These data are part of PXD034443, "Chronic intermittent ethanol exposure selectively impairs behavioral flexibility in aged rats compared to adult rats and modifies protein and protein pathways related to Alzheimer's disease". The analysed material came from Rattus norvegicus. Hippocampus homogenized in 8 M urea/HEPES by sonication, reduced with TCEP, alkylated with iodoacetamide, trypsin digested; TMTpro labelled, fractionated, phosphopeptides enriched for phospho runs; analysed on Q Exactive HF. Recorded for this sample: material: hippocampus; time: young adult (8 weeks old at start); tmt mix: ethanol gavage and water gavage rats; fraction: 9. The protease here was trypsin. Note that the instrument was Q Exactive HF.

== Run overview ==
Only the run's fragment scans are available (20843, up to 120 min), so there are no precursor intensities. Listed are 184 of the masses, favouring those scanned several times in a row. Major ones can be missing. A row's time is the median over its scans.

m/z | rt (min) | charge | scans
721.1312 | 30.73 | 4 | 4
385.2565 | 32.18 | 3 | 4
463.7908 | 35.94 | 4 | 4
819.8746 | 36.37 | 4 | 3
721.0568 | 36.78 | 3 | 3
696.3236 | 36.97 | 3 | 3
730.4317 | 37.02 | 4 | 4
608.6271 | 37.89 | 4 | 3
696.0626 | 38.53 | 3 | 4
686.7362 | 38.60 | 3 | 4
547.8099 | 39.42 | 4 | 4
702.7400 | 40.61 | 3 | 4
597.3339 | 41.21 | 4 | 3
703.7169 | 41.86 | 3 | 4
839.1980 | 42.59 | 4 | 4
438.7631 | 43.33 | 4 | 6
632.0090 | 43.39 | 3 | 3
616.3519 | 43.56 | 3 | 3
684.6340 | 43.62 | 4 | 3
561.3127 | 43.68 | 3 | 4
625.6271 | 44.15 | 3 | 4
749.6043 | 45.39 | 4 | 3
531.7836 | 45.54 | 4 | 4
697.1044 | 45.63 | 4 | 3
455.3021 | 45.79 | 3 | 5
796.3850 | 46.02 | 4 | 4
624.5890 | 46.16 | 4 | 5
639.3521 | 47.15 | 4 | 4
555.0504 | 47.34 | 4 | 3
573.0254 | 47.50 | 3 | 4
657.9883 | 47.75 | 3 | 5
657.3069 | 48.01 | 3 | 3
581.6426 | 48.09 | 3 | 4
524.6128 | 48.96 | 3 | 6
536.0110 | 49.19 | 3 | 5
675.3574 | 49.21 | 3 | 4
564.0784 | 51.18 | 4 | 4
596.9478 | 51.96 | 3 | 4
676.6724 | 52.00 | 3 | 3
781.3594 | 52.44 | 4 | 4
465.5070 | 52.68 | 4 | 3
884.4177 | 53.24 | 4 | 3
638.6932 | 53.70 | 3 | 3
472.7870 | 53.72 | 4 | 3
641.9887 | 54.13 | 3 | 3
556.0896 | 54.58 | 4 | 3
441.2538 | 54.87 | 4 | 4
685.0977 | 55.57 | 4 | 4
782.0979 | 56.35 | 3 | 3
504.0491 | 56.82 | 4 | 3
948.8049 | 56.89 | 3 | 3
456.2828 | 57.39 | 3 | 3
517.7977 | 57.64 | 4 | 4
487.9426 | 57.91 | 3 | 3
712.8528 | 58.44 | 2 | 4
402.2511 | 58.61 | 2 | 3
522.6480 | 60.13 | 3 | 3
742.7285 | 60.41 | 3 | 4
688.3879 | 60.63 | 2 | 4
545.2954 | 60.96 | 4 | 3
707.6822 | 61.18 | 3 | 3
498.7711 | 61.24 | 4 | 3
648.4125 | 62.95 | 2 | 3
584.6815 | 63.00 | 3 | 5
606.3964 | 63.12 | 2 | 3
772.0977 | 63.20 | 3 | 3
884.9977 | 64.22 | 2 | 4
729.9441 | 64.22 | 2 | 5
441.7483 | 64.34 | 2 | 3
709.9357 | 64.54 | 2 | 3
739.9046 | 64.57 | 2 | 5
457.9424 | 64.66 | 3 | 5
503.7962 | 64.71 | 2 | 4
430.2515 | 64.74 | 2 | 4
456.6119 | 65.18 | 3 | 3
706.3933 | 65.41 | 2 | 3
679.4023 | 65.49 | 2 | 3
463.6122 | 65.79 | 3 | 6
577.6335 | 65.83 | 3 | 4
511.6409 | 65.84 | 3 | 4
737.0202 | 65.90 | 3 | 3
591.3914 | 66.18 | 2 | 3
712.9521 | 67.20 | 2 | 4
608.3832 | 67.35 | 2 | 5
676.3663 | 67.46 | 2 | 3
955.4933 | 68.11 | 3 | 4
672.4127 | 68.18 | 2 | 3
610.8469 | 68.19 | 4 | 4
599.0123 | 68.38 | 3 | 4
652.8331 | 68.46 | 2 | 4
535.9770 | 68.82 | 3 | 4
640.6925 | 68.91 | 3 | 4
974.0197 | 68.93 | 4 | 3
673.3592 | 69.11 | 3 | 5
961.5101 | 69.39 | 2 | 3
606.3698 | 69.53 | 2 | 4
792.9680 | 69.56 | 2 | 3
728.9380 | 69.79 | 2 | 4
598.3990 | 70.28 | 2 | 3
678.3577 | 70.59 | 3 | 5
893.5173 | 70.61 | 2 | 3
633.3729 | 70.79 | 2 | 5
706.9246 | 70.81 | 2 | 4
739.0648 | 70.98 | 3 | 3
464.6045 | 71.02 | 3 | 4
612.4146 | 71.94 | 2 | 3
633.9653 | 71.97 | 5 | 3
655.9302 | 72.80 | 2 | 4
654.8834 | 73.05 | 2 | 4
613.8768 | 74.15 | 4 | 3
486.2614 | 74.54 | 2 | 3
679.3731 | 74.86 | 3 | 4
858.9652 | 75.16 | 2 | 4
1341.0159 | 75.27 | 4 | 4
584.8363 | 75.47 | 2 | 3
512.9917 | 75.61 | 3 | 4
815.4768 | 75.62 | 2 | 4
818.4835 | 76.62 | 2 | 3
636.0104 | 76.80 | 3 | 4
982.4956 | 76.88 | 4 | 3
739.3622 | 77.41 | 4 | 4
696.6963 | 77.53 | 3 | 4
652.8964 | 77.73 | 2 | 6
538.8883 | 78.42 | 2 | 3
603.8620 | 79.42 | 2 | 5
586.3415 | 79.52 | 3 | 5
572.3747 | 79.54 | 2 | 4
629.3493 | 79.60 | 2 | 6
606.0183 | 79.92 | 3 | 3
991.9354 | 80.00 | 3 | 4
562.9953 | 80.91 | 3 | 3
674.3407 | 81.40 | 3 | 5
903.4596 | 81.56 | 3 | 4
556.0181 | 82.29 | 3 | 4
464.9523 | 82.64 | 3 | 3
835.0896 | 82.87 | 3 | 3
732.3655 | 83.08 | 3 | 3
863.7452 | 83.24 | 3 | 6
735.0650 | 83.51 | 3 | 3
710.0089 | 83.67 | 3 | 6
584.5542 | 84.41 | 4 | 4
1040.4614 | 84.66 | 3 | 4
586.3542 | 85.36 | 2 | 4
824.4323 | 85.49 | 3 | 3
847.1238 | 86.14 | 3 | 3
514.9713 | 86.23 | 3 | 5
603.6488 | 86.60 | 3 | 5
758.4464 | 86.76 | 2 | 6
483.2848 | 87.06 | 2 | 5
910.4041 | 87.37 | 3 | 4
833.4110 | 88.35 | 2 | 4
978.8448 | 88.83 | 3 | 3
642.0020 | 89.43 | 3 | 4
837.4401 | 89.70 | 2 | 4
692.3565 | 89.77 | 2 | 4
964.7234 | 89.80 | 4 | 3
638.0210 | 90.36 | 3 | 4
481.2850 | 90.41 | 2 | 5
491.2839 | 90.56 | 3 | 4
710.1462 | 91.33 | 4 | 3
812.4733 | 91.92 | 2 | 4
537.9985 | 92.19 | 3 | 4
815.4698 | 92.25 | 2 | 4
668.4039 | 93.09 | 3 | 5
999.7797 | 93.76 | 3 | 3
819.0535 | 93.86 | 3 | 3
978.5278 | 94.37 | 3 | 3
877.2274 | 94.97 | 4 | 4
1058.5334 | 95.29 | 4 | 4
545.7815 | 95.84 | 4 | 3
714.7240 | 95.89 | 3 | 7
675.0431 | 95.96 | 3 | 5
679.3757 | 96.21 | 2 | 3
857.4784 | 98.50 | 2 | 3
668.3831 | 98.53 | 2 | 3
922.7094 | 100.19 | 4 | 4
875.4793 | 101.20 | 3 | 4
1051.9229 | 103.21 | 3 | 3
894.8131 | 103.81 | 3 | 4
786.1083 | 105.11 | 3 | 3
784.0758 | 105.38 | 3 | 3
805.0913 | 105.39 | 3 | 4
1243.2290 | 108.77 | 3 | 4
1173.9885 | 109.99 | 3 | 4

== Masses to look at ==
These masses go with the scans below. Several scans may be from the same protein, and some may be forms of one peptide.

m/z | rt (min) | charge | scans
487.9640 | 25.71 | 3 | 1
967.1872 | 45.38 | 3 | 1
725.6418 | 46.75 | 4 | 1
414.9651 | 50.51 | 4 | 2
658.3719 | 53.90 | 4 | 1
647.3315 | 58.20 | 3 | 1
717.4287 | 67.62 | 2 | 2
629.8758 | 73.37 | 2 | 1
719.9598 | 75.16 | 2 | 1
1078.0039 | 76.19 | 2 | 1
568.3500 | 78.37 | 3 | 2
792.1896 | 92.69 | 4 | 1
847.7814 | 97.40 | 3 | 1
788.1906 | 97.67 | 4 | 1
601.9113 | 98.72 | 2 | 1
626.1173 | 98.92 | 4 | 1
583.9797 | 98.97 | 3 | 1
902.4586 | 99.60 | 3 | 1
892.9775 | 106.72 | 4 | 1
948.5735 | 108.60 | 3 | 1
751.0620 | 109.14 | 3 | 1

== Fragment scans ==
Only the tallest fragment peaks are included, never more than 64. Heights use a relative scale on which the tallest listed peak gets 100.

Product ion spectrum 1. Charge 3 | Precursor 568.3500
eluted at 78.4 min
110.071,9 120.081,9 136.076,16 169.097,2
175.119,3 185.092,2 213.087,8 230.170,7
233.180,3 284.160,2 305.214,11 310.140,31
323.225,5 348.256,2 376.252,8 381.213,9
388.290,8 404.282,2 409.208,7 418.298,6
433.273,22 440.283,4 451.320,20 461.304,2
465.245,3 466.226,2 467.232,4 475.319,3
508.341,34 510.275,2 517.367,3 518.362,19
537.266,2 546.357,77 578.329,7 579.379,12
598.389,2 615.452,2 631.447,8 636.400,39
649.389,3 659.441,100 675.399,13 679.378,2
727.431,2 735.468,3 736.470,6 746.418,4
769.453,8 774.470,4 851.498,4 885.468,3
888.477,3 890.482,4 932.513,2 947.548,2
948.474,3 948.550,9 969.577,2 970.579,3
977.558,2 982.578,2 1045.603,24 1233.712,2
Best hit: [TMTpro]-AGILPPDVGAGK[TMTpro] 99%
Interpreted peaks: 659.441 -> b4, 546.357 -> b3, 636.400 -> y4, 508.341 -> y2, 310.140 -> int(PPD), 433.273 -> b2, 451.320 -> y1, 518.362 -> a3, 579.379 -> y3, 305.214 -> whole tag, 376.252 -> b1, 213.087 -> int(PD), 631.447 -> a4, 409.208 -> int(PPDV), 735.468 -> y5, 466.226 -> int(PPDVG), 537.266 -> int(PPDVGA), 348.256 -> a1, 947.548 -> y7, 185.092 -> int(PD-28)

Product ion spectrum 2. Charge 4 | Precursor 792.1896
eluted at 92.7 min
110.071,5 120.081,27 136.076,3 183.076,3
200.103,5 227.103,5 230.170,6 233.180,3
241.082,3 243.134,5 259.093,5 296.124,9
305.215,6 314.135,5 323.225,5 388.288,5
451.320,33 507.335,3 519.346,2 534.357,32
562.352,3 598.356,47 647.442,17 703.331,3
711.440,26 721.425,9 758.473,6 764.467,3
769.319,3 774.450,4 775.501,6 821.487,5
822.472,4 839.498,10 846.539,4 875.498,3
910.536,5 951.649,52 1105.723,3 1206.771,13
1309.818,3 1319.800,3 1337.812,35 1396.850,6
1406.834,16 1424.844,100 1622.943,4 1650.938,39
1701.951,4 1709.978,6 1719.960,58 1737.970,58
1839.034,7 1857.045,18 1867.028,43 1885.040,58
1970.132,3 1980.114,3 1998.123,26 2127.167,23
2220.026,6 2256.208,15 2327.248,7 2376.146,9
Best hit: [TMTpro]-TLK[TMTpro]PGTMSPESFLEEAQIM[Oxidation]K[TMTpro] 99%
Interpreted peaks: 1424.844 -> b8, 1719.960 -> b11-18, 1737.970 -> b11, 1885.040 -> b12, 951.649 -> b3, 598.356 -> y2, 1867.028 -> b12-18, 1650.938 -> b10, 1337.812 -> b7, 451.320 -> y1, 534.357 -> y2-64, 120.081 -> Imm-F, 711.440 -> y3, 1998.123 -> b13, 2127.167 -> b14, 1857.045 -> a12, 647.442 -> y3-64, 1406.834 -> b8-18, 2256.208 -> b15, 1206.771 -> b6, 839.498 -> y4, 296.124 -> int(SPE-18), 2327.248 -> b16, 305.215 -> whole tag, 775.501 -> y4-64, 1396.850 -> a8, 1709.978 -> a11, 821.487 -> y4-18, 259.093 -> int(EE), 200.103 -> int(AQ), 243.134 -> int(LE), 314.135 -> int(SPE), 910.536 -> y5, 227.103 -> int(PE), 822.472 -> y4-17, 1622.943 -> a10, 846.539 -> y5-64, 1309.818 -> a7, 1970.132 -> a13, 1105.723 -> b5, 703.331 -> int(PESFLE), 1319.800 -> b7-18, 1980.114 -> b13-18, 241.082 -> int(EE-18), 519.346 -> b2

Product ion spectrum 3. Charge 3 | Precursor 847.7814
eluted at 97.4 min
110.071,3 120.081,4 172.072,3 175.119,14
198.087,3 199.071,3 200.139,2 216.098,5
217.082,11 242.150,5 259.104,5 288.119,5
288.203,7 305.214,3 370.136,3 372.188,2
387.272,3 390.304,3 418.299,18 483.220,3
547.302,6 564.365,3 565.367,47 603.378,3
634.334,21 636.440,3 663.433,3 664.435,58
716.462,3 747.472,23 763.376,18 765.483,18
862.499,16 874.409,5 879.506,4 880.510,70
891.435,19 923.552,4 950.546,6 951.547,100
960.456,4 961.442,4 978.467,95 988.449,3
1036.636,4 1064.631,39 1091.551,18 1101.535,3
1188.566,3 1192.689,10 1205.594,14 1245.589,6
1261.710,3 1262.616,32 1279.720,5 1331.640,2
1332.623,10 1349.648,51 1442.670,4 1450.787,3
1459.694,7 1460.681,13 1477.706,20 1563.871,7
Best hit: [TMTpro]-LFVTDALQSGNISQESC[Carbamidomethyl]VLR 99%
Interpreted peaks: 951.547 -> b6, 978.467 -> y8, 880.510 -> b5, 664.435 -> b3, 1349.648 -> y12, 565.367 -> b2, 1064.631 -> b7, 1262.616 -> y11, 747.472 -> b4-18, 634.334 -> y5, 1477.706 -> y13, 891.435 -> y7, 1091.551 -> y9, 765.483 -> b4, 418.299 -> b1, 763.376 -> y6, 862.499 -> b5-18, 1205.594 -> y10, 175.119 -> y1, 1460.681 -> y13-17, 217.082 -> int(TD), 1192.689 -> b8, 1332.623 -> y12-17, 1563.871 -> b12, 288.203 -> y2, 1459.694 -> y13-18, 1245.589 -> y11-17, 547.302 -> y4, 259.104 -> int(SGN), 216.098 -> int(QS), 242.150 -> int(LQ), 288.119 -> int(TDA), 1279.720 -> b9, 874.409 -> y7-17, 120.081 -> Imm-F, 1036.636 -> a7, 961.442 -> y8-17, 923.552 -> a6, 960.456 -> y8-18, 387.272 -> y3, 199.071 -> int(TD-18), 172.072 -> int(GN), 1450.787 -> b11, 636.440 -> a3, 198.087 -> int(QS-18), 1261.710 -> b9-18, 305.214 -> whole tag, 390.304 -> a1, 1188.566 -> y10-17, 372.188 -> int(SGNI), 1331.640 -> y12-18

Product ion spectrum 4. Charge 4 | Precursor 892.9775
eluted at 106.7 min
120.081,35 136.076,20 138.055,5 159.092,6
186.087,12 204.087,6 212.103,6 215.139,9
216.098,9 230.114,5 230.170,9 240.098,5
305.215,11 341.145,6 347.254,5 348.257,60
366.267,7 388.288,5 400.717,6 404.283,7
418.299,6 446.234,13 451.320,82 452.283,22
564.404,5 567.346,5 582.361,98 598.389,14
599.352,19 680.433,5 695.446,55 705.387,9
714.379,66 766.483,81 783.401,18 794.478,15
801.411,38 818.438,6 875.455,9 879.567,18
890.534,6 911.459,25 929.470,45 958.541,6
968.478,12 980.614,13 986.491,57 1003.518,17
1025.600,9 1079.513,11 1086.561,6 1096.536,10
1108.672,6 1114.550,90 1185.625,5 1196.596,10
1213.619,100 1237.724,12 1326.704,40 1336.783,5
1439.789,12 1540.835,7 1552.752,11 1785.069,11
Best hit: [TMTpro]-FFDSQGQVLLTDSNTQFVEQTIAIMK[TMTpro] 99%
Interpreted peaks: 1213.619 -> b8, 582.361 -> y2, 1114.550 -> b7, 451.320 -> y1, 766.483 -> y4, 714.379 -> b3, 986.491 -> b6, 695.446 -> y3, 929.470 -> b5, 1326.704 -> b9, 801.411 -> b4, 120.081 -> Imm-F, 911.459 -> b5-18, 452.283 -> b1, 599.352 -> b2, 783.401 -> b4-18, 879.567 -> y5, 980.614 -> y6, 186.087 -> int(QG), 968.478 -> b6-18, 1439.789 -> b10, 1237.724 -> y8, 305.215 -> whole tag, 1196.596 -> b8-17, 1096.536 -> b7-18, 215.139 -> int(LT), 216.098 -> int(SQ), 1540.835 -> b11, 212.103 -> int(TQ-18), 1108.672 -> y7, 1086.561 -> a7, 1336.783 -> y9, 1185.625 -> a8, 230.114 -> int(TQ)

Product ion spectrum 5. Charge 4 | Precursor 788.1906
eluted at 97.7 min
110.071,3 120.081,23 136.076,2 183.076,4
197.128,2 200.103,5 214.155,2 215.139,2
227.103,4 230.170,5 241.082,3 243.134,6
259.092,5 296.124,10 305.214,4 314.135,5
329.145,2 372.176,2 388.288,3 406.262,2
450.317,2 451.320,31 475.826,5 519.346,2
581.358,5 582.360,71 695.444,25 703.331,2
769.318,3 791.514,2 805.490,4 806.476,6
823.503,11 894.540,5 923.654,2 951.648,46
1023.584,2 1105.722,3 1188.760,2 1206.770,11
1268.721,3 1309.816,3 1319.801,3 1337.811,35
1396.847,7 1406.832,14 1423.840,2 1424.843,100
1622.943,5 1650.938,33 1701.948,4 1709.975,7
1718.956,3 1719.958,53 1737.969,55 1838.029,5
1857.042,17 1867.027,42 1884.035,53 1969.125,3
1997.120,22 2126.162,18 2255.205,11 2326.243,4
Relative to scan 2, the neutral mass is about 16.00 Da lighter. Shared peaks include that scan's b3, b5, b6, b7, b8, b10, b11 and y1. Shifted by that mass: that scan's y2 to 582.360, y3 to 695.444, y4 to 823.503, y5 to 894.540.
Best hit: [TMTpro]-TLK[TMTpro]PGTMSPESFLEEAQIMK[TMTpro] 99%
Interpreted peaks: 1424.843 -> b8, 582.360 -> y2, 1737.969 -> b11, 1719.958 -> b11-18, 951.648 -> b3, 1867.027 -> b12-18, 1337.811 -> b7, 1650.938 -> b10, 451.320 -> y1, 695.444 -> y3, 120.081 -> Imm-F, 1406.832 -> b8-18, 1206.770 -> b6, 823.503 -> y4, 296.124 -> int(SPE-18), 1396.847 -> a8, 1709.975 -> a11, 806.476 -> y4-17, 243.134 -> int(LE), 259.092 -> int(EE), 200.103 -> int(AQ), 894.540 -> y5, 314.135 -> int(SPE), 1622.943 -> a10, 805.490 -> y4-18, 305.214 -> whole tag, 227.103 -> int(PE), 1309.816 -> a7, 1319.801 -> b7-18, 1105.722 -> b5, 241.082 -> int(EE-18), 1023.584 -> y6, 329.145 -> int(EAQ), 703.331 -> int(PESFLE), 372.176 -> int(LEE), 519.346 -> b2, 406.262 -> b1, 215.139 -> int(LE-28), 1188.760 -> b6-18, 923.654 -> a3

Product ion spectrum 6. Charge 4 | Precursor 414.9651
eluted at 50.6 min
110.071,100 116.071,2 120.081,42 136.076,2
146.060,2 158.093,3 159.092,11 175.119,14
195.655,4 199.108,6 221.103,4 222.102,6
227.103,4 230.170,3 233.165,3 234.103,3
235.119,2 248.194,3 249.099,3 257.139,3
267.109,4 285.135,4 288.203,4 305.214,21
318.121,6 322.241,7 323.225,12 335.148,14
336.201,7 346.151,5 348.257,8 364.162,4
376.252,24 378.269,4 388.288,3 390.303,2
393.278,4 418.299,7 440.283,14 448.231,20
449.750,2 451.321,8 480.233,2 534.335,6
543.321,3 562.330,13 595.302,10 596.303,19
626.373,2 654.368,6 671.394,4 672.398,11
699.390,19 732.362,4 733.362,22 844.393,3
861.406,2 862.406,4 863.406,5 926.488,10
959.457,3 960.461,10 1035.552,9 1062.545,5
Best hit: [TMTpro]-AWHPEHFLC[Carbamidomethyl]R 99%
Interpreted peaks: 110.071 -> Imm-H, 120.081 -> Imm-F, 376.252 -> b1, 305.214 -> whole tag, 448.231 -> y3, 699.390 -> b3, 596.303 -> b7-18^2, 175.119 -> y1, 335.148 -> y2, 562.330 -> b2, 159.092 -> Imm-W, 595.302 -> y4, 348.257 -> a1, 534.335 -> a2, 318.121 -> y2-17, 199.108 -> int(PE-28), 346.151 -> int(HPE-18), 1062.545 -> b6, 364.162 -> int(HPE), 732.362 -> y5, 227.103 -> int(PE), 285.135 -> int(HF), 671.394 -> a3, 267.109 -> int(EH), 249.099 -> int(EH-18), 158.093 -> y1-17, 257.139 -> int(HF-28), 235.119 -> int(HP), 861.406 -> y6

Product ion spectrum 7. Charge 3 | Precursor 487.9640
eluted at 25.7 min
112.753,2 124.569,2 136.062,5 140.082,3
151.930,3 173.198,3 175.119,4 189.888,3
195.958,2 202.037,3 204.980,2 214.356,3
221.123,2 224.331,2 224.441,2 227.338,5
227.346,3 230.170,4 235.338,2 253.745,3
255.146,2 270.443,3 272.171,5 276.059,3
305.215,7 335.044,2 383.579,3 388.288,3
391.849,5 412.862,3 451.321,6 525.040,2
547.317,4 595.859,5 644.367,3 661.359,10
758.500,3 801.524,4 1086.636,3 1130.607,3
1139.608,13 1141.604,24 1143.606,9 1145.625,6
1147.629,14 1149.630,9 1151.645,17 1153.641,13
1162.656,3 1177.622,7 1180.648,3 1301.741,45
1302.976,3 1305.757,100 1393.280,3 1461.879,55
Best hit: [TMTpro]-ANGNPK[TMTpro]PR 90%
Interpreted peaks: 1461.879 -> p, 661.359 -> b4, 305.215 -> whole tag, 595.859 -> b6^2, 272.171 -> y2, 547.317 -> b3, 801.524 -> y4, 175.119 -> y1, 1086.636 -> y7, 255.146 -> y2-17

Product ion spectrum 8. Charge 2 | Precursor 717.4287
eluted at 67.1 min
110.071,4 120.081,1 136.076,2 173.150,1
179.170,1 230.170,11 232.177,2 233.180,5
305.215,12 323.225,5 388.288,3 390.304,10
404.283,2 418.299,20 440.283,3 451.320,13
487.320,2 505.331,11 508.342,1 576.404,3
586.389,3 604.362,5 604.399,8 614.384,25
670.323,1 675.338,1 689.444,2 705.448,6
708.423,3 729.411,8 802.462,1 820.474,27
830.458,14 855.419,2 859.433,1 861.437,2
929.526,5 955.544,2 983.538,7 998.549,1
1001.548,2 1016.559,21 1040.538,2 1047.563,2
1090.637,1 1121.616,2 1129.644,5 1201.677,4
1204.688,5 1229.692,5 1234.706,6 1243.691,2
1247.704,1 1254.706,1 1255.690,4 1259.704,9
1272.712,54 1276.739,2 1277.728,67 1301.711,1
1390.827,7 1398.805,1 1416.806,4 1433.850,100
Best hit: [TMTpro]-ISVTDYK[TMTpro] 99%
Interpreted peaks: 1433.850 -> p, 820.474 -> b5, 614.384 -> y2, 1016.559 -> y6, 418.299 -> b1, 830.458 -> y4, 451.320 -> y1, 305.215 -> whole tag, 505.331 -> b2, 390.304 -> a1, 604.399 -> b3, 729.411 -> y3, 983.538 -> b6, 705.448 -> b4, 929.526 -> y5, 576.404 -> a3, 586.389 -> b3-18, 708.423 -> p-18^2, 955.544 -> a6, 136.076 -> Imm-Y, 487.320 -> b2-18, 998.549 -> y6-18, 802.462 -> b5-18

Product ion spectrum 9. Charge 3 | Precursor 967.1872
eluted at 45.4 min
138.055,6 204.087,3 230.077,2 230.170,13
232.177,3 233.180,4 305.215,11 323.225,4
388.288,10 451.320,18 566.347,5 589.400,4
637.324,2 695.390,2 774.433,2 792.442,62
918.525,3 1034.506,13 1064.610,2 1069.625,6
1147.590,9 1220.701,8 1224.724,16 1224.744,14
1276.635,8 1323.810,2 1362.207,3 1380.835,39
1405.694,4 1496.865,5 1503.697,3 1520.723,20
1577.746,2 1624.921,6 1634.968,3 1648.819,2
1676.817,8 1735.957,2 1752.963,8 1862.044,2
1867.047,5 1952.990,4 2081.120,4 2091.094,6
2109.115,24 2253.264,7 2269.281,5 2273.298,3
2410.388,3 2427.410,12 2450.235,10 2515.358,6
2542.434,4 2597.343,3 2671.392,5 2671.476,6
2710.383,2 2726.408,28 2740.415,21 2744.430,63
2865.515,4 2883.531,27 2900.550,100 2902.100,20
Best hit: NDEDQK[TMTpro]IEQDGVK[TMTpro]PEDK[TMTpro] 99%
Interpreted peaks: 792.442 -> y4, 1380.835 -> y7, 451.320 -> y1, 1224.744 -> y5, 1034.506 -> b6, 305.215 -> whole tag, 1147.590 -> b7, 1752.963 -> y10, 1276.635 -> b8, 2091.094 -> b13-17, 566.347 -> y2, 589.400 -> int(GVK[TMTpro]), 230.077 -> b2, 1323.810 -> y6, 774.433 -> y4-18, 695.390 -> y3

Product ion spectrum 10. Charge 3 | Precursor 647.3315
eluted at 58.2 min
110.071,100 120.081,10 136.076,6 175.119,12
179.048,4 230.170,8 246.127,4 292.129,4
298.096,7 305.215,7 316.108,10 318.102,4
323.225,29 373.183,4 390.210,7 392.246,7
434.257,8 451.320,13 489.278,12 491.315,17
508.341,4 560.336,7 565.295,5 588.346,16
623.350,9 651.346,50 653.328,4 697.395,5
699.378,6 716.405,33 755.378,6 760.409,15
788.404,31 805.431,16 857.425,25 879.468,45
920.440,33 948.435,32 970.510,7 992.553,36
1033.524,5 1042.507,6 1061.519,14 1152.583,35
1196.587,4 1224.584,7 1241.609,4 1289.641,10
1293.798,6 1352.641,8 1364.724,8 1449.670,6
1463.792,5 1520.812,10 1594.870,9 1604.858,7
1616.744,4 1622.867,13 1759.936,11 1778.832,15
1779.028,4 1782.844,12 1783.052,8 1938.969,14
Best hit: [TMTpro]-SVC[Carbamidomethyl]HC[Carbamidomethyl]LYQVVSQR 99%
Interpreted peaks: 110.071 -> Imm-H, 651.346 -> b3, 879.468 -> y7, 992.553 -> y8, 1152.583 -> y9, 716.405 -> y6, 920.440 -> a5, 948.435 -> b5, 788.404 -> b4, 491.315 -> b2, 588.346 -> y5, 760.409 -> a4, 1061.519 -> b6, 489.278 -> y4, 175.119 -> y1, 1289.641 -> y10, 623.350 -> a3, 1352.641 -> b8, 392.246 -> b1, 1224.584 -> b7, 305.215 -> whole tag, 298.096 -> int(C[Carbamidomethyl]H), 390.210 -> y3, 1449.670 -> y11, 699.378 -> y6-17, 136.076 -> Imm-Y, 1033.524 -> a6, 1196.587 -> a7, 292.129 -> int(YQ), 373.183 -> y3-17

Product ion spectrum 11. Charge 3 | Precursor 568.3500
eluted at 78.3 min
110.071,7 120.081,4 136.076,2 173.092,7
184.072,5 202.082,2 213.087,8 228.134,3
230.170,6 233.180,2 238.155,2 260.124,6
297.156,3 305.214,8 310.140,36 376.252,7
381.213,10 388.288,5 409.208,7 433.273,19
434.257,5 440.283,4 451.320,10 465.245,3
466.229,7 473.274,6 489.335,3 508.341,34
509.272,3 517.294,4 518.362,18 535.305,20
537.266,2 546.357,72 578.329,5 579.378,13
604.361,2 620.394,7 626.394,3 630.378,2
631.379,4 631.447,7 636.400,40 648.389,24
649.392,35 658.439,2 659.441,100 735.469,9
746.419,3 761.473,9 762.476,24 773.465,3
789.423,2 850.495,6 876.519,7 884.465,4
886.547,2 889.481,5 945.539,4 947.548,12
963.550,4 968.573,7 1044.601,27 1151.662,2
The same precursor as scan 1 and at about the same time. Shared peaks include that scan's b3, b4, y1, y2, y3, y4, y5 and y7.
Best hit: [TMTpro]-AGILPPDVGAGK[TMTpro] 99%
Interpreted peaks: 659.441 -> b4, 546.357 -> b3, 636.400 -> y4, 310.140 -> int(PPD), 508.341 -> y2, 1044.601 -> y8, 433.273 -> b2, 518.362 -> a3, 579.378 -> y3, 947.548 -> y7, 451.320 -> y1, 735.469 -> y5, 305.214 -> whole tag, 213.087 -> int(PD), 376.252 -> b1, 968.573 -> b7, 631.447 -> a4, 409.208 -> int(PPDV), 466.229 -> int(PPDVG), 850.495 -> y6, 228.134 -> int(VGA), 537.266 -> int(PPDVGA)

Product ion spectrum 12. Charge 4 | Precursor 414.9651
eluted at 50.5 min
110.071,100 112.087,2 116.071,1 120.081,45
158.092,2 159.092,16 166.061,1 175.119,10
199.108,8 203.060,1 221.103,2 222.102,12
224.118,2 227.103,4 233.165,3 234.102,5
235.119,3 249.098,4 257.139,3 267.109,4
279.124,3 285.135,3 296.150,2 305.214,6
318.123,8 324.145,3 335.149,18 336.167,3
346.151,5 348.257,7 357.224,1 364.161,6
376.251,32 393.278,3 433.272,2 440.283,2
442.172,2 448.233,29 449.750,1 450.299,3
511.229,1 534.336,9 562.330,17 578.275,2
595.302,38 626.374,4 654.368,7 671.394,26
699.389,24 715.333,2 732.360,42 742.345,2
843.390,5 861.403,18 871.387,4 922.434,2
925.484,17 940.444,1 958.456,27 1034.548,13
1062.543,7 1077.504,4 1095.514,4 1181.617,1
The same precursor as scan 6 and at about the same time. The peaks in common include scan 6's b3, b6, y1, y2, y3, y4, y5 and y6.
Best hit: [TMTpro]-AWHPEHFLC[Carbamidomethyl]R 99%
Interpreted peaks: 110.071 -> Imm-H, 120.081 -> Imm-F, 732.360 -> y5, 595.302 -> y4, 376.251 -> b1, 448.233 -> y3, 958.456 -> y7, 671.394 -> a3, 699.389 -> b3, 335.149 -> y2, 861.403 -> y6, 562.330 -> b2, 925.484 -> b5, 159.092 -> Imm-W, 1034.548 -> a6, 175.119 -> y1, 534.336 -> a2, 318.123 -> y2-17, 199.108 -> int(PE-28), 1062.543 -> b6, 348.257 -> a1, 364.161 -> int(HPE), 305.214 -> whole tag, 843.390 -> y6-18, 346.151 -> int(HPE-18), 1095.514 -> y8, 227.103 -> int(PE), 267.109 -> int(EH), 1077.504 -> y8-18, 249.098 -> int(EH-18), 285.135 -> int(HF), 235.119 -> int(HP), 257.139 -> int(HF-28), 324.145 -> int(WH), 296.150 -> int(WH-28), 158.092 -> y1-17, 578.275 -> y4-17, 715.333 -> y5-17, 112.087 -> Imm-R-17, 511.229 -> int(PEHF), 940.444 -> y7-18

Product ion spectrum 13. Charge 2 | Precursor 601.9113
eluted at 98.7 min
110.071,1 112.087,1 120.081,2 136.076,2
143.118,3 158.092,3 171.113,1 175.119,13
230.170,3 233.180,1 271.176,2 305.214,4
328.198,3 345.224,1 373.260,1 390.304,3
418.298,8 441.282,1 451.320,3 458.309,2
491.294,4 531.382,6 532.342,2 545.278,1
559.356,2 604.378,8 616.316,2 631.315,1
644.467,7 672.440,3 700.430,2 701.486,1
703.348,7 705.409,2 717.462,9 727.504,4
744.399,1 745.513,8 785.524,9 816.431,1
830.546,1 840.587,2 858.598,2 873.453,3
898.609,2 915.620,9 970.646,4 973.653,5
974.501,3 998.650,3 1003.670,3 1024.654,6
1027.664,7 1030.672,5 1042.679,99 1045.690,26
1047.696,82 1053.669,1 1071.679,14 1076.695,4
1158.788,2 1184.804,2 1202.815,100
Best hit: [TMTpro]-ILLTLGIR 99%
Interpreted peaks: 1202.815 -> p, 175.119 -> y1, 785.524 -> y7, 915.620 -> b6, 745.513 -> b4, 418.298 -> b1, 644.467 -> b3, 531.382 -> b2, 727.504 -> b4-18, 305.214 -> whole tag, 158.092 -> y1-17, 390.304 -> a1, 672.440 -> y6, 328.198 -> y3-17, 840.587 -> b5-18, 559.356 -> y5, 458.309 -> y4, 858.598 -> b5, 271.176 -> y2-17, 441.282 -> y4-17, 345.224 -> y3, 112.087 -> Imm-R-17

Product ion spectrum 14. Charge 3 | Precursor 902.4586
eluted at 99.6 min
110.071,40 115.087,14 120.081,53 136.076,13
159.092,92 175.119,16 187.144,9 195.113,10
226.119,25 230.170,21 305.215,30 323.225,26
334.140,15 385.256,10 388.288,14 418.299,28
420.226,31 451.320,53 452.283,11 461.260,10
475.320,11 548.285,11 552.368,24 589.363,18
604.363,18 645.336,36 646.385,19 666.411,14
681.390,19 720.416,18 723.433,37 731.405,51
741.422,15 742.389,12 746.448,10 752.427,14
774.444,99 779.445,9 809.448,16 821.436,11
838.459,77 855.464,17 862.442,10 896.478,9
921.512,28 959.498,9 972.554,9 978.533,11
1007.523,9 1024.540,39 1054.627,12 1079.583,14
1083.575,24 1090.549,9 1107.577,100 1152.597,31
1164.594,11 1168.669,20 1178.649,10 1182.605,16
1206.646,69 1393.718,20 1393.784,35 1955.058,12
Best hit: [TMTpro]-LGNGQFGEVWMGTWN[Deamidated]GNTK[TMTpro] 99%
Interpreted peaks: 1107.577 -> b8, 774.444 -> b5, 159.092 -> Imm-W, 838.459 -> y5, 1206.646 -> b9, 120.081 -> Imm-F, 451.320 -> y1, 1024.540 -> y6, 723.433 -> y4, 305.215 -> whole tag, 921.512 -> b6, 418.299 -> b1, 552.368 -> y2, 646.385 -> b4, 589.363 -> b3, 1182.605 -> y8, 334.140 -> int(FGE), 1079.583 -> a8, 666.411 -> y3, 1164.594 -> y8-18, 475.320 -> b2, 821.436 -> y5-17, 978.533 -> b7, 746.448 -> a5, 1178.649 -> a9, 1090.549 -> b8-17

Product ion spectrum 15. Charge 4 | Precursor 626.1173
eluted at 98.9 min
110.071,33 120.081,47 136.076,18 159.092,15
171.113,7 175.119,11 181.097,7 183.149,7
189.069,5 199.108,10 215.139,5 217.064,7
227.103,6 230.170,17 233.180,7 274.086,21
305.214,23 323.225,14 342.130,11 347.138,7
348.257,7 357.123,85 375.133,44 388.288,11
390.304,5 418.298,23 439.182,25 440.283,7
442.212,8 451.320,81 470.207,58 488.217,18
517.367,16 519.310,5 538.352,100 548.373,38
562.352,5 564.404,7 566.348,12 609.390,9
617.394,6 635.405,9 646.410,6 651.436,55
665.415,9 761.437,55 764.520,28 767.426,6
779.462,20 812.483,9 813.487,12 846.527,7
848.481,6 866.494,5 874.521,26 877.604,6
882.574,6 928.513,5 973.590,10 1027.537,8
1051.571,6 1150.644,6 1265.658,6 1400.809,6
Best hit: [TMTpro]-LLDDLVQPPTITQQSPK[TMTpro] 99%
Interpreted peaks: 451.320 -> y1, 761.437 -> b4, 548.373 -> y2, 874.521 -> b5, 305.214 -> whole tag, 418.298 -> b1, 973.590 -> b6, 635.405 -> y3, 846.527 -> a5, 646.410 -> b3, 1400.809 -> y10, 617.394 -> y3-18, 390.304 -> a1

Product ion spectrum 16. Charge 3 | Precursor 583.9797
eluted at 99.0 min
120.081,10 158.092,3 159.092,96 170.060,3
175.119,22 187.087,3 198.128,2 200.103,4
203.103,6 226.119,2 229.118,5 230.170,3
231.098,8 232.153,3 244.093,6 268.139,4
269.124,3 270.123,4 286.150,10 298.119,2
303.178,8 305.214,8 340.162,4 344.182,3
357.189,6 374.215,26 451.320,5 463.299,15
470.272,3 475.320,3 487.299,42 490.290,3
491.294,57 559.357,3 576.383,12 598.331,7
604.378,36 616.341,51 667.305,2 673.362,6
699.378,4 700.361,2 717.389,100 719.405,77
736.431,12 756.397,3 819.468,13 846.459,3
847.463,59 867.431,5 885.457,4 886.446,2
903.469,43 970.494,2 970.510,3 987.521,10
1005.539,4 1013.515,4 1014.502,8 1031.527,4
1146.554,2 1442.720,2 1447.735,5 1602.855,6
Best hit: [TMTpro]-WLDQWTELAQR 99%
Interpreted peaks: 717.389 -> y6, 159.092 -> Imm-W, 719.405 -> b3, 847.463 -> b4, 491.294 -> b1, 616.341 -> y5, 903.469 -> y7, 487.299 -> y4, 604.378 -> b2, 374.215 -> y3, 175.119 -> y1, 463.299 -> a1, 819.468 -> a4, 576.383 -> a2, 286.150 -> y2-17, 303.178 -> y2, 305.214 -> whole tag, 1014.502 -> y8-17, 231.098 -> int(TE), 598.331 -> y5-18, 357.189 -> y3-17, 203.103 -> int(TE-28), 244.093 -> int(DQ), 229.118 -> int(LD), 200.103 -> int(AQ), 1013.515 -> y8-18, 885.457 -> y7-18, 1031.527 -> y8, 699.378 -> y6-18, 470.272 -> y4-17, 344.182 -> int(TEL), 158.092 -> y1-17, 1146.554 -> y9, 886.446 -> y7-17, 700.361 -> y6-17

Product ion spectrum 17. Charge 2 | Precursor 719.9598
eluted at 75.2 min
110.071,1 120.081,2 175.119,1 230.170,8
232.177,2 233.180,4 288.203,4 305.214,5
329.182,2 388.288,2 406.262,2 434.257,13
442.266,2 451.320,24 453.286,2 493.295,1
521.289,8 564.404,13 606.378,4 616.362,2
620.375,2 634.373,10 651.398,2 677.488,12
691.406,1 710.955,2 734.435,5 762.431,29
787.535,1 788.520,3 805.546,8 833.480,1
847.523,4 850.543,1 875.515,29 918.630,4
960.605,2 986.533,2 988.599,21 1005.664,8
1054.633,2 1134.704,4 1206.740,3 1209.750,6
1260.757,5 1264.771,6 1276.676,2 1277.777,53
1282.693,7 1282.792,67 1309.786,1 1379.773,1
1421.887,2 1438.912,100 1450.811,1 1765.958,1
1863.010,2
Best hit: [TMTpro]-ESLQLIK[TMTpro] 60%; [TMTpro]-ESIQILK[TMTpro] 35%
Mass alone cannot separate the I and L versions.
Interpreted peaks for the leading candidate: 1438.912 -> p, 762.431 -> b4, 875.515 -> b5, 451.320 -> y1, 988.599 -> b6, 434.257 -> b1, 564.404 -> y2, 677.488 -> y3, 634.373 -> b3, 521.289 -> b2, 1005.664 -> y6, 805.546 -> y4, 305.214 -> whole tag, 734.435 -> a4, 847.523 -> a5, 606.378 -> a3, 918.630 -> y5, 788.520 -> y4-17, 960.605 -> a6, 406.262 -> a1, 710.955 -> p-18^2, 329.182 -> int(SLQ), 616.362 -> b3-18, 442.266 -> int(SLQL), 787.535 -> y4-18, 493.295 -> a2

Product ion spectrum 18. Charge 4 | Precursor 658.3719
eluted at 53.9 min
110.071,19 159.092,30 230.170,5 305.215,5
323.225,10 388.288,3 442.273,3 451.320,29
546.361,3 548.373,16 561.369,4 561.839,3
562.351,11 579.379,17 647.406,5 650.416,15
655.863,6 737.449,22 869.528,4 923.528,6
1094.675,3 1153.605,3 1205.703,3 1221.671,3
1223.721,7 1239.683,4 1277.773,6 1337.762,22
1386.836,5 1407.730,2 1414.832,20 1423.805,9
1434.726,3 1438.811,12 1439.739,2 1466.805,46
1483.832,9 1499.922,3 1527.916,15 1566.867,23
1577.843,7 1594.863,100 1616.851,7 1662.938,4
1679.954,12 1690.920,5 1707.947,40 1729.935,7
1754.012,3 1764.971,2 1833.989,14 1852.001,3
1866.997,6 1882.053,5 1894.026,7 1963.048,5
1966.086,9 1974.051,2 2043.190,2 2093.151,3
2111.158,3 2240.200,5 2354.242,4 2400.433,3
Best hit: [TMTpro]-HGTLRPGVTNEQLWSAQK[TMTpro] 99%
Interpreted peaks: 1594.863 -> b12, 1466.805 -> b11, 1707.947 -> b13, 159.092 -> Imm-W, 451.320 -> y1, 1566.867 -> a12, 737.449 -> y4, 1337.762 -> b10, 110.071 -> Imm-H, 579.379 -> y2, 650.416 -> y3, 1438.811 -> a11, 1679.954 -> a13, 562.351 -> y2-17, 1894.026 -> b14, 1577.843 -> b12-17, 1223.721 -> b9, 923.528 -> y5, 1963.048 -> b15-18, 305.215 -> whole tag, 1690.920 -> b13-17, 561.369 -> y2-18, 869.528 -> b5, 561.839 -> b8^2, 442.273 -> b1, 1205.703 -> b9-18

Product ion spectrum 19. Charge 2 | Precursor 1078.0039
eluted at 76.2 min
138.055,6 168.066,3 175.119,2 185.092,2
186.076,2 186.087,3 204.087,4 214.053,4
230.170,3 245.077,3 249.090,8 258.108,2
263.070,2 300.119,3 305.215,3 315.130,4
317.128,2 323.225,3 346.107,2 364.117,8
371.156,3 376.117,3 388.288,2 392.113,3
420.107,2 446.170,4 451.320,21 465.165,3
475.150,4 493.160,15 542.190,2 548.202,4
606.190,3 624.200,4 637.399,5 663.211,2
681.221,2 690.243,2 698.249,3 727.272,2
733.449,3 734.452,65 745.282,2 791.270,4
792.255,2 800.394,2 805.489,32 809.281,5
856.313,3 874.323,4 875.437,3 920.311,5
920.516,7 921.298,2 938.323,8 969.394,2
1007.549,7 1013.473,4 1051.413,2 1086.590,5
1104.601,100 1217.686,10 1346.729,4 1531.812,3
Best hit: TM[Oxidation]DEMGQEIPSDAPWK[TMTpro] 99%
Interpreted peaks: 1104.601 -> y7, 734.452 -> y3, 805.489 -> y4, 451.320 -> y1, 493.160 -> b4, 1217.686 -> y8, 938.323 -> b8, 249.090 -> b2, 364.117 -> b3, 920.516 -> y5, 1007.549 -> y6, 1086.590 -> y7-18, 809.281 -> b7, 637.399 -> y2, 920.311 -> b8-18, 624.200 -> b5, 475.150 -> b4-18, 874.323 -> b8-64, 1346.729 -> y9, 791.270 -> b7-18, 315.130 -> int(GQE), 446.170 -> int(EMGQ), 392.113 -> int(M[Oxidation]DE), 606.190 -> b5-18, 465.165 -> a4, 300.119 -> b3-64, 245.077 -> int(DE), 1531.812 -> y11, 305.215 -> whole tag, 371.156 -> int(PSDA), 186.087 -> int(GQ), 376.117 -> int(DEM), 263.070 -> int(M[Oxidation]D), 663.211 -> b6-18, 317.128 -> int(MGQ), 346.107 -> b3-18, 792.255 -> b7-17, 921.298 -> b8-17, 185.092 -> b2-64, 258.108 -> int(QE), 745.282 -> b7-64, 681.221 -> b6, 1051.413 -> b9

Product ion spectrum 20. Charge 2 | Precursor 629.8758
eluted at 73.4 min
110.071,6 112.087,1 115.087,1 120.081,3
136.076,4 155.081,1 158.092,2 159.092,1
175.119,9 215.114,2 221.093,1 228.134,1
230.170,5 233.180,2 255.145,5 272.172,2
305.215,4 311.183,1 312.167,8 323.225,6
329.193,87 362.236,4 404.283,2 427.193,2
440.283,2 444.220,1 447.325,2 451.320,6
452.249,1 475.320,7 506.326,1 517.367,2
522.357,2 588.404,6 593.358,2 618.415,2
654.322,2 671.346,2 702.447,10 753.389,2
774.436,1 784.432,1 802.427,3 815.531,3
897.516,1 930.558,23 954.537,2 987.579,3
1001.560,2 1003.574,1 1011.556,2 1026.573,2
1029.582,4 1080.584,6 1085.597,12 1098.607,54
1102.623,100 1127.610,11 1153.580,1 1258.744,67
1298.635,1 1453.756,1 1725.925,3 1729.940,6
Best hit: [TMTpro]-GLLNLDGPR 99%
Interpreted peaks: 329.193 -> y3, 1258.744 -> p, 930.558 -> b6, 702.447 -> b4, 175.119 -> y1, 312.167 -> y3-17, 475.320 -> b2, 588.404 -> b3, 255.145 -> y2-17, 305.215 -> whole tag, 362.236 -> b1, 987.579 -> b7, 815.531 -> b5, 427.193 -> y4-17, 447.325 -> a2, 272.172 -> y2, 654.322 -> y6-17, 671.346 -> y6, 158.092 -> y1-17, 784.432 -> y7, 897.516 -> y8, 311.183 -> y3-18, 444.220 -> y4, 112.087 -> Imm-R-17

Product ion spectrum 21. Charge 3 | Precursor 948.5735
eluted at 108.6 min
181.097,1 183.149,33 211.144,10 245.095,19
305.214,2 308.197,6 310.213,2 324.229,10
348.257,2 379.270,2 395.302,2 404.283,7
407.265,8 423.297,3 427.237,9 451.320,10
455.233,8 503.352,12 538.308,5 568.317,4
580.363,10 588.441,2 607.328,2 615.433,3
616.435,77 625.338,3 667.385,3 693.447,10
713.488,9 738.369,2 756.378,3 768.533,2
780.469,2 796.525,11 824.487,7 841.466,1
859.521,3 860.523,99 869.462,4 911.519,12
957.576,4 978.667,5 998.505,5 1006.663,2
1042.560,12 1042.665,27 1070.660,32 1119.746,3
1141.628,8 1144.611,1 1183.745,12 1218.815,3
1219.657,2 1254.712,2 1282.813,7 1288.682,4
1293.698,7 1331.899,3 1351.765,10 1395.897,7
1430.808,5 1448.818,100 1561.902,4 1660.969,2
Best hit: [TMTpro]-VVLPM[Oxidation]PILVLPPIVMSMLEK[TMTpro] 99%
Interpreted peaks: 1448.818 -> y10, 860.523 -> b5, 616.435 -> b3, 183.149 -> int(LP-28), 1070.660 -> b7, 1042.665 -> a7, 245.095 -> int(PM[Oxidation]), 911.519 -> y5, 503.352 -> b2, 1042.560 -> y6, 1183.745 -> b8, 796.525 -> b5-64, 693.447 -> y3, 580.363 -> y2, 451.320 -> y1, 1351.765 -> y9, 211.144 -> int(LP), 324.229 -> int(PIL), 713.488 -> b4, 407.265 -> int(VLPP), 455.233 -> int(LPM[Oxidation]P), 1141.628 -> y7, 824.487 -> y4, 1282.813 -> b9, 404.283 -> b1, 1395.897 -> b10, 308.197 -> int(LPP), 538.308 -> int(PPIVM), 1430.808 -> y10-18, 568.317 -> int(PM[Oxidation]PIL), 1561.902 -> y11, 957.576 -> b6, 1218.815 -> b9-64, 1331.899 -> b10-64, 423.297 -> int(PILV), 667.385 -> y9-18^2, 1119.746 -> b8-64, 625.338 -> int(PPIVMS), 310.213 -> int(VLP), 1254.712 -> y8, 1006.663 -> b7-64, 588.441 -> a3, 1660.969 -> y12, 305.214 -> whole tag

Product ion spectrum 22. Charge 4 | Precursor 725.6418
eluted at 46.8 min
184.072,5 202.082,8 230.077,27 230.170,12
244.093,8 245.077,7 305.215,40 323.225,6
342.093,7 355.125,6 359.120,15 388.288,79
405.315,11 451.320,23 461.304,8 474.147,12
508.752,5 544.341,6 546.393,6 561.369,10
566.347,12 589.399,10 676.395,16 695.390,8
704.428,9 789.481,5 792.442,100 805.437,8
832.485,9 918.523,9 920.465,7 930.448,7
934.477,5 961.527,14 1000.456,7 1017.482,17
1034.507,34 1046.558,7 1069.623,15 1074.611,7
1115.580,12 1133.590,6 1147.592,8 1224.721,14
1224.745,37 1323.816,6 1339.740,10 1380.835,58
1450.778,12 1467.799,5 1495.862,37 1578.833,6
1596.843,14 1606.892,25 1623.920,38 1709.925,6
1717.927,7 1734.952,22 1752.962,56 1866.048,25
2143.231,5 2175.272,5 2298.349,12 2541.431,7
The same neutral mass as scan 9, in a different charge state. Recurring here: that scan's y1, y2, y3, y4, y5, y6, y7 and y10.
Best hit: NDEDQK[TMTpro]IEQDGVK[TMTpro]PEDK[TMTpro] 99%
Interpreted peaks: 792.442 -> y4, 1380.835 -> y7, 1752.962 -> y10, 305.215 -> whole tag, 1623.920 -> y9, 1495.862 -> y8, 1224.745 -> y5, 1034.507 -> b6, 230.077 -> b2, 1606.892 -> y9-17, 1866.048 -> y11, 451.320 -> y1, 1734.952 -> y10-18, 1017.482 -> b6-17, 676.395 -> int(DQK[TMTpro]), 359.120 -> b3, 474.147 -> b4, 566.347 -> y2, 2298.349 -> y12, 561.369 -> int(QK[TMTpro]), 589.399 -> int(GVK[TMTpro]), 704.428 -> int(DGVK[TMTpro]), 202.082 -> a2, 695.390 -> y3, 805.437 -> int(EDQK[TMTpro]), 244.093 -> int(DQ), 1147.592 -> b7, 2541.431 -> y14, 342.093 -> b3-17, 245.077 -> int(DE), 546.393 -> int(K[TMTpro]I), 1323.816 -> y6, 508.752 -> b6-18^2, 789.481 -> int(DQK[TMTpro]I)

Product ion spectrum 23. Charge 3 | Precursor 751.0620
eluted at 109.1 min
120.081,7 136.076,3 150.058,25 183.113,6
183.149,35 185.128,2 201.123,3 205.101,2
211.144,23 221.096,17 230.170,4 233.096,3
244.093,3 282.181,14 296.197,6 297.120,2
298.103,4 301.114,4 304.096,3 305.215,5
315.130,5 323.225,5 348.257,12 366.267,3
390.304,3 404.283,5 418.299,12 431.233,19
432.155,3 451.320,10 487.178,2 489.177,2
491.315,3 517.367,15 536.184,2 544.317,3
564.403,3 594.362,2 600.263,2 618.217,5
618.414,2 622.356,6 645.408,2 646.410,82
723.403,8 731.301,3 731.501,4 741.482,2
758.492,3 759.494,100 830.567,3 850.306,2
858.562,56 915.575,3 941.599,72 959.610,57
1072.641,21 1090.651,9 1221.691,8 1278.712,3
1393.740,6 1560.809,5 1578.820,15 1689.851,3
Best hit: [TMTpro]-LVELVTMMGDQGELPIAM 99%
Interpreted peaks: 759.494 -> b4, 646.410 -> b3, 941.599 -> b6-18, 959.610 -> b6, 858.562 -> b5, 183.149 -> int(LP-28), 150.058 -> y1, 211.144 -> int(LP), 1072.641 -> b7-18, 431.233 -> y4, 221.096 -> y2, 1578.820 -> b12, 517.367 -> b2, 282.181 -> int(PIA), 418.299 -> b1, 1090.651 -> b7, 1221.691 -> b8, 1393.740 -> b10, 183.113 -> int(VT-18), 305.215 -> whole tag, 1560.809 -> b12-18, 315.130 -> int(QGE), 731.501 -> a4, 301.114 -> int(GDQ), 304.096 -> int(MGD), 432.155 -> int(MGDQ), 1278.712 -> b9, 244.093 -> int(DQ), 201.123 -> int(VT), 830.567 -> a5, 1689.851 -> b13-18, 233.096 -> int(TM), 390.304 -> a1, 544.317 -> y5, 185.128 -> int(IA), 618.414 -> a3, 741.482 -> b4-18, 205.101 -> int(TM-28), 297.120 -> int(QGE-18)

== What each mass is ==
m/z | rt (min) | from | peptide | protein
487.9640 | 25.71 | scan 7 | [TMTpro]-ANGNPK[TMTpro]PR | Nrcam
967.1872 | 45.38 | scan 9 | NDEDQK[TMTpro]IEQDGVK[TMTpro]PEDK[TMTpro] | Gap43
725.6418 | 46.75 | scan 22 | NDEDQK[TMTpro]IEQDGVK[TMTpro]PEDK[TMTpro] | Gap43
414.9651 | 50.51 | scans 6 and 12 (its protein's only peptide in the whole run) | [TMTpro]-AWHPEHFLC[Carbamidomethyl]R | Tgfb1i1 (rests on one peptide)
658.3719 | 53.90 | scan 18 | [TMTpro]-HGTLRPGVTNEQLWSAQK[TMTpro] | Sfxn5
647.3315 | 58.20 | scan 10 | [TMTpro]-SVC[Carbamidomethyl]HC[Carbamidomethyl]LYQVVSQR | Nf1
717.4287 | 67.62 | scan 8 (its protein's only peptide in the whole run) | [TMTpro]-ISVTDYK[TMTpro] | Mocs3 (rests on one peptide)
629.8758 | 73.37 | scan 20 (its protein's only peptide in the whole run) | [TMTpro]-GLLNLDGPR | Cyp4x1 (rests on one peptide)
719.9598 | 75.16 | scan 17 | [TMTpro]-ESLQLIK[TMTpro] (I or L uncertain) | Fyn
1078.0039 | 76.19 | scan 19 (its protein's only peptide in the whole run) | TM[Oxidation]DEMGQEIPSDAPWK[TMTpro] | Maob (rests on one peptide)
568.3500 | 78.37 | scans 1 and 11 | [TMTpro]-AGILPPDVGAGK[TMTpro] | Nrcam
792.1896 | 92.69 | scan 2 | [TMTpro]-TLK[TMTpro]PGTMSPESFLEEAQIM[Oxidation]K[TMTpro] | Fyn
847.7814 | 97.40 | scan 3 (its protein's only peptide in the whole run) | [TMTpro]-LFVTDALQSGNISQESC[Carbamidomethyl]VLR | Tmem126b (rests on one peptide)
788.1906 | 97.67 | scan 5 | [TMTpro]-TLK[TMTpro]PGTMSPESFLEEAQIMK[TMTpro] | Fyn
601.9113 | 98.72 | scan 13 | [TMTpro]-ILLTLGIR | Ccar2
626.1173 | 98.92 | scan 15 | [TMTpro]-LLDDLVQPPTITQQSPK[TMTpro] | Nrcam
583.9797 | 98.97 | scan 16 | [TMTpro]-WLDQWTELAQR | Nf1
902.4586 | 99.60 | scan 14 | [TMTpro]-LGNGQFGEVWMGTWN[Deamidated]GNTK[TMTpro] | Fyn
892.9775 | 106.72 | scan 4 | [TMTpro]-FFDSQGQVLLTDSNTQFVEQTIAIMK[TMTpro] | Nf1
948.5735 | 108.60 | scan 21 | [TMTpro]-VVLPM[Oxidation]PILVLPPIVMSMLEK[TMTpro] | Sfxn5
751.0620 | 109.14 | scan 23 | [TMTpro]-LVELVTMMGDQGELPIAM | Nf1

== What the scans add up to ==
- Scans 1, 7, 11 and 15: 3 peptides of Neuronal cell adhesion molecule (Nrcam, A0ABK0LAY2). These scans cover residues 38-54, 384-391 and 1051-1062 of its 1308 residues.
- Scans 2, 5, 14 and 17: 3 peptides of Tyrosine-protein kinase Fyn (Fyn, Q62844). These scans cover residues 269-275, 277-295 and 300-319 of its 537 residues.
- Scans 4, 10, 16 and 23: 4 peptides of Neurofibromin (Nf1, P97526). These scans cover residues 946-971, 1210-1227, 1365-1377 and 2206-2216 of its 2820 residues.
- Scans 18 and 21: 2 peptides of Sideroflexin-5 (Sfxn5, Q8CFD0). These scans cover residues 74-91 and 259-278 of its 342 residues.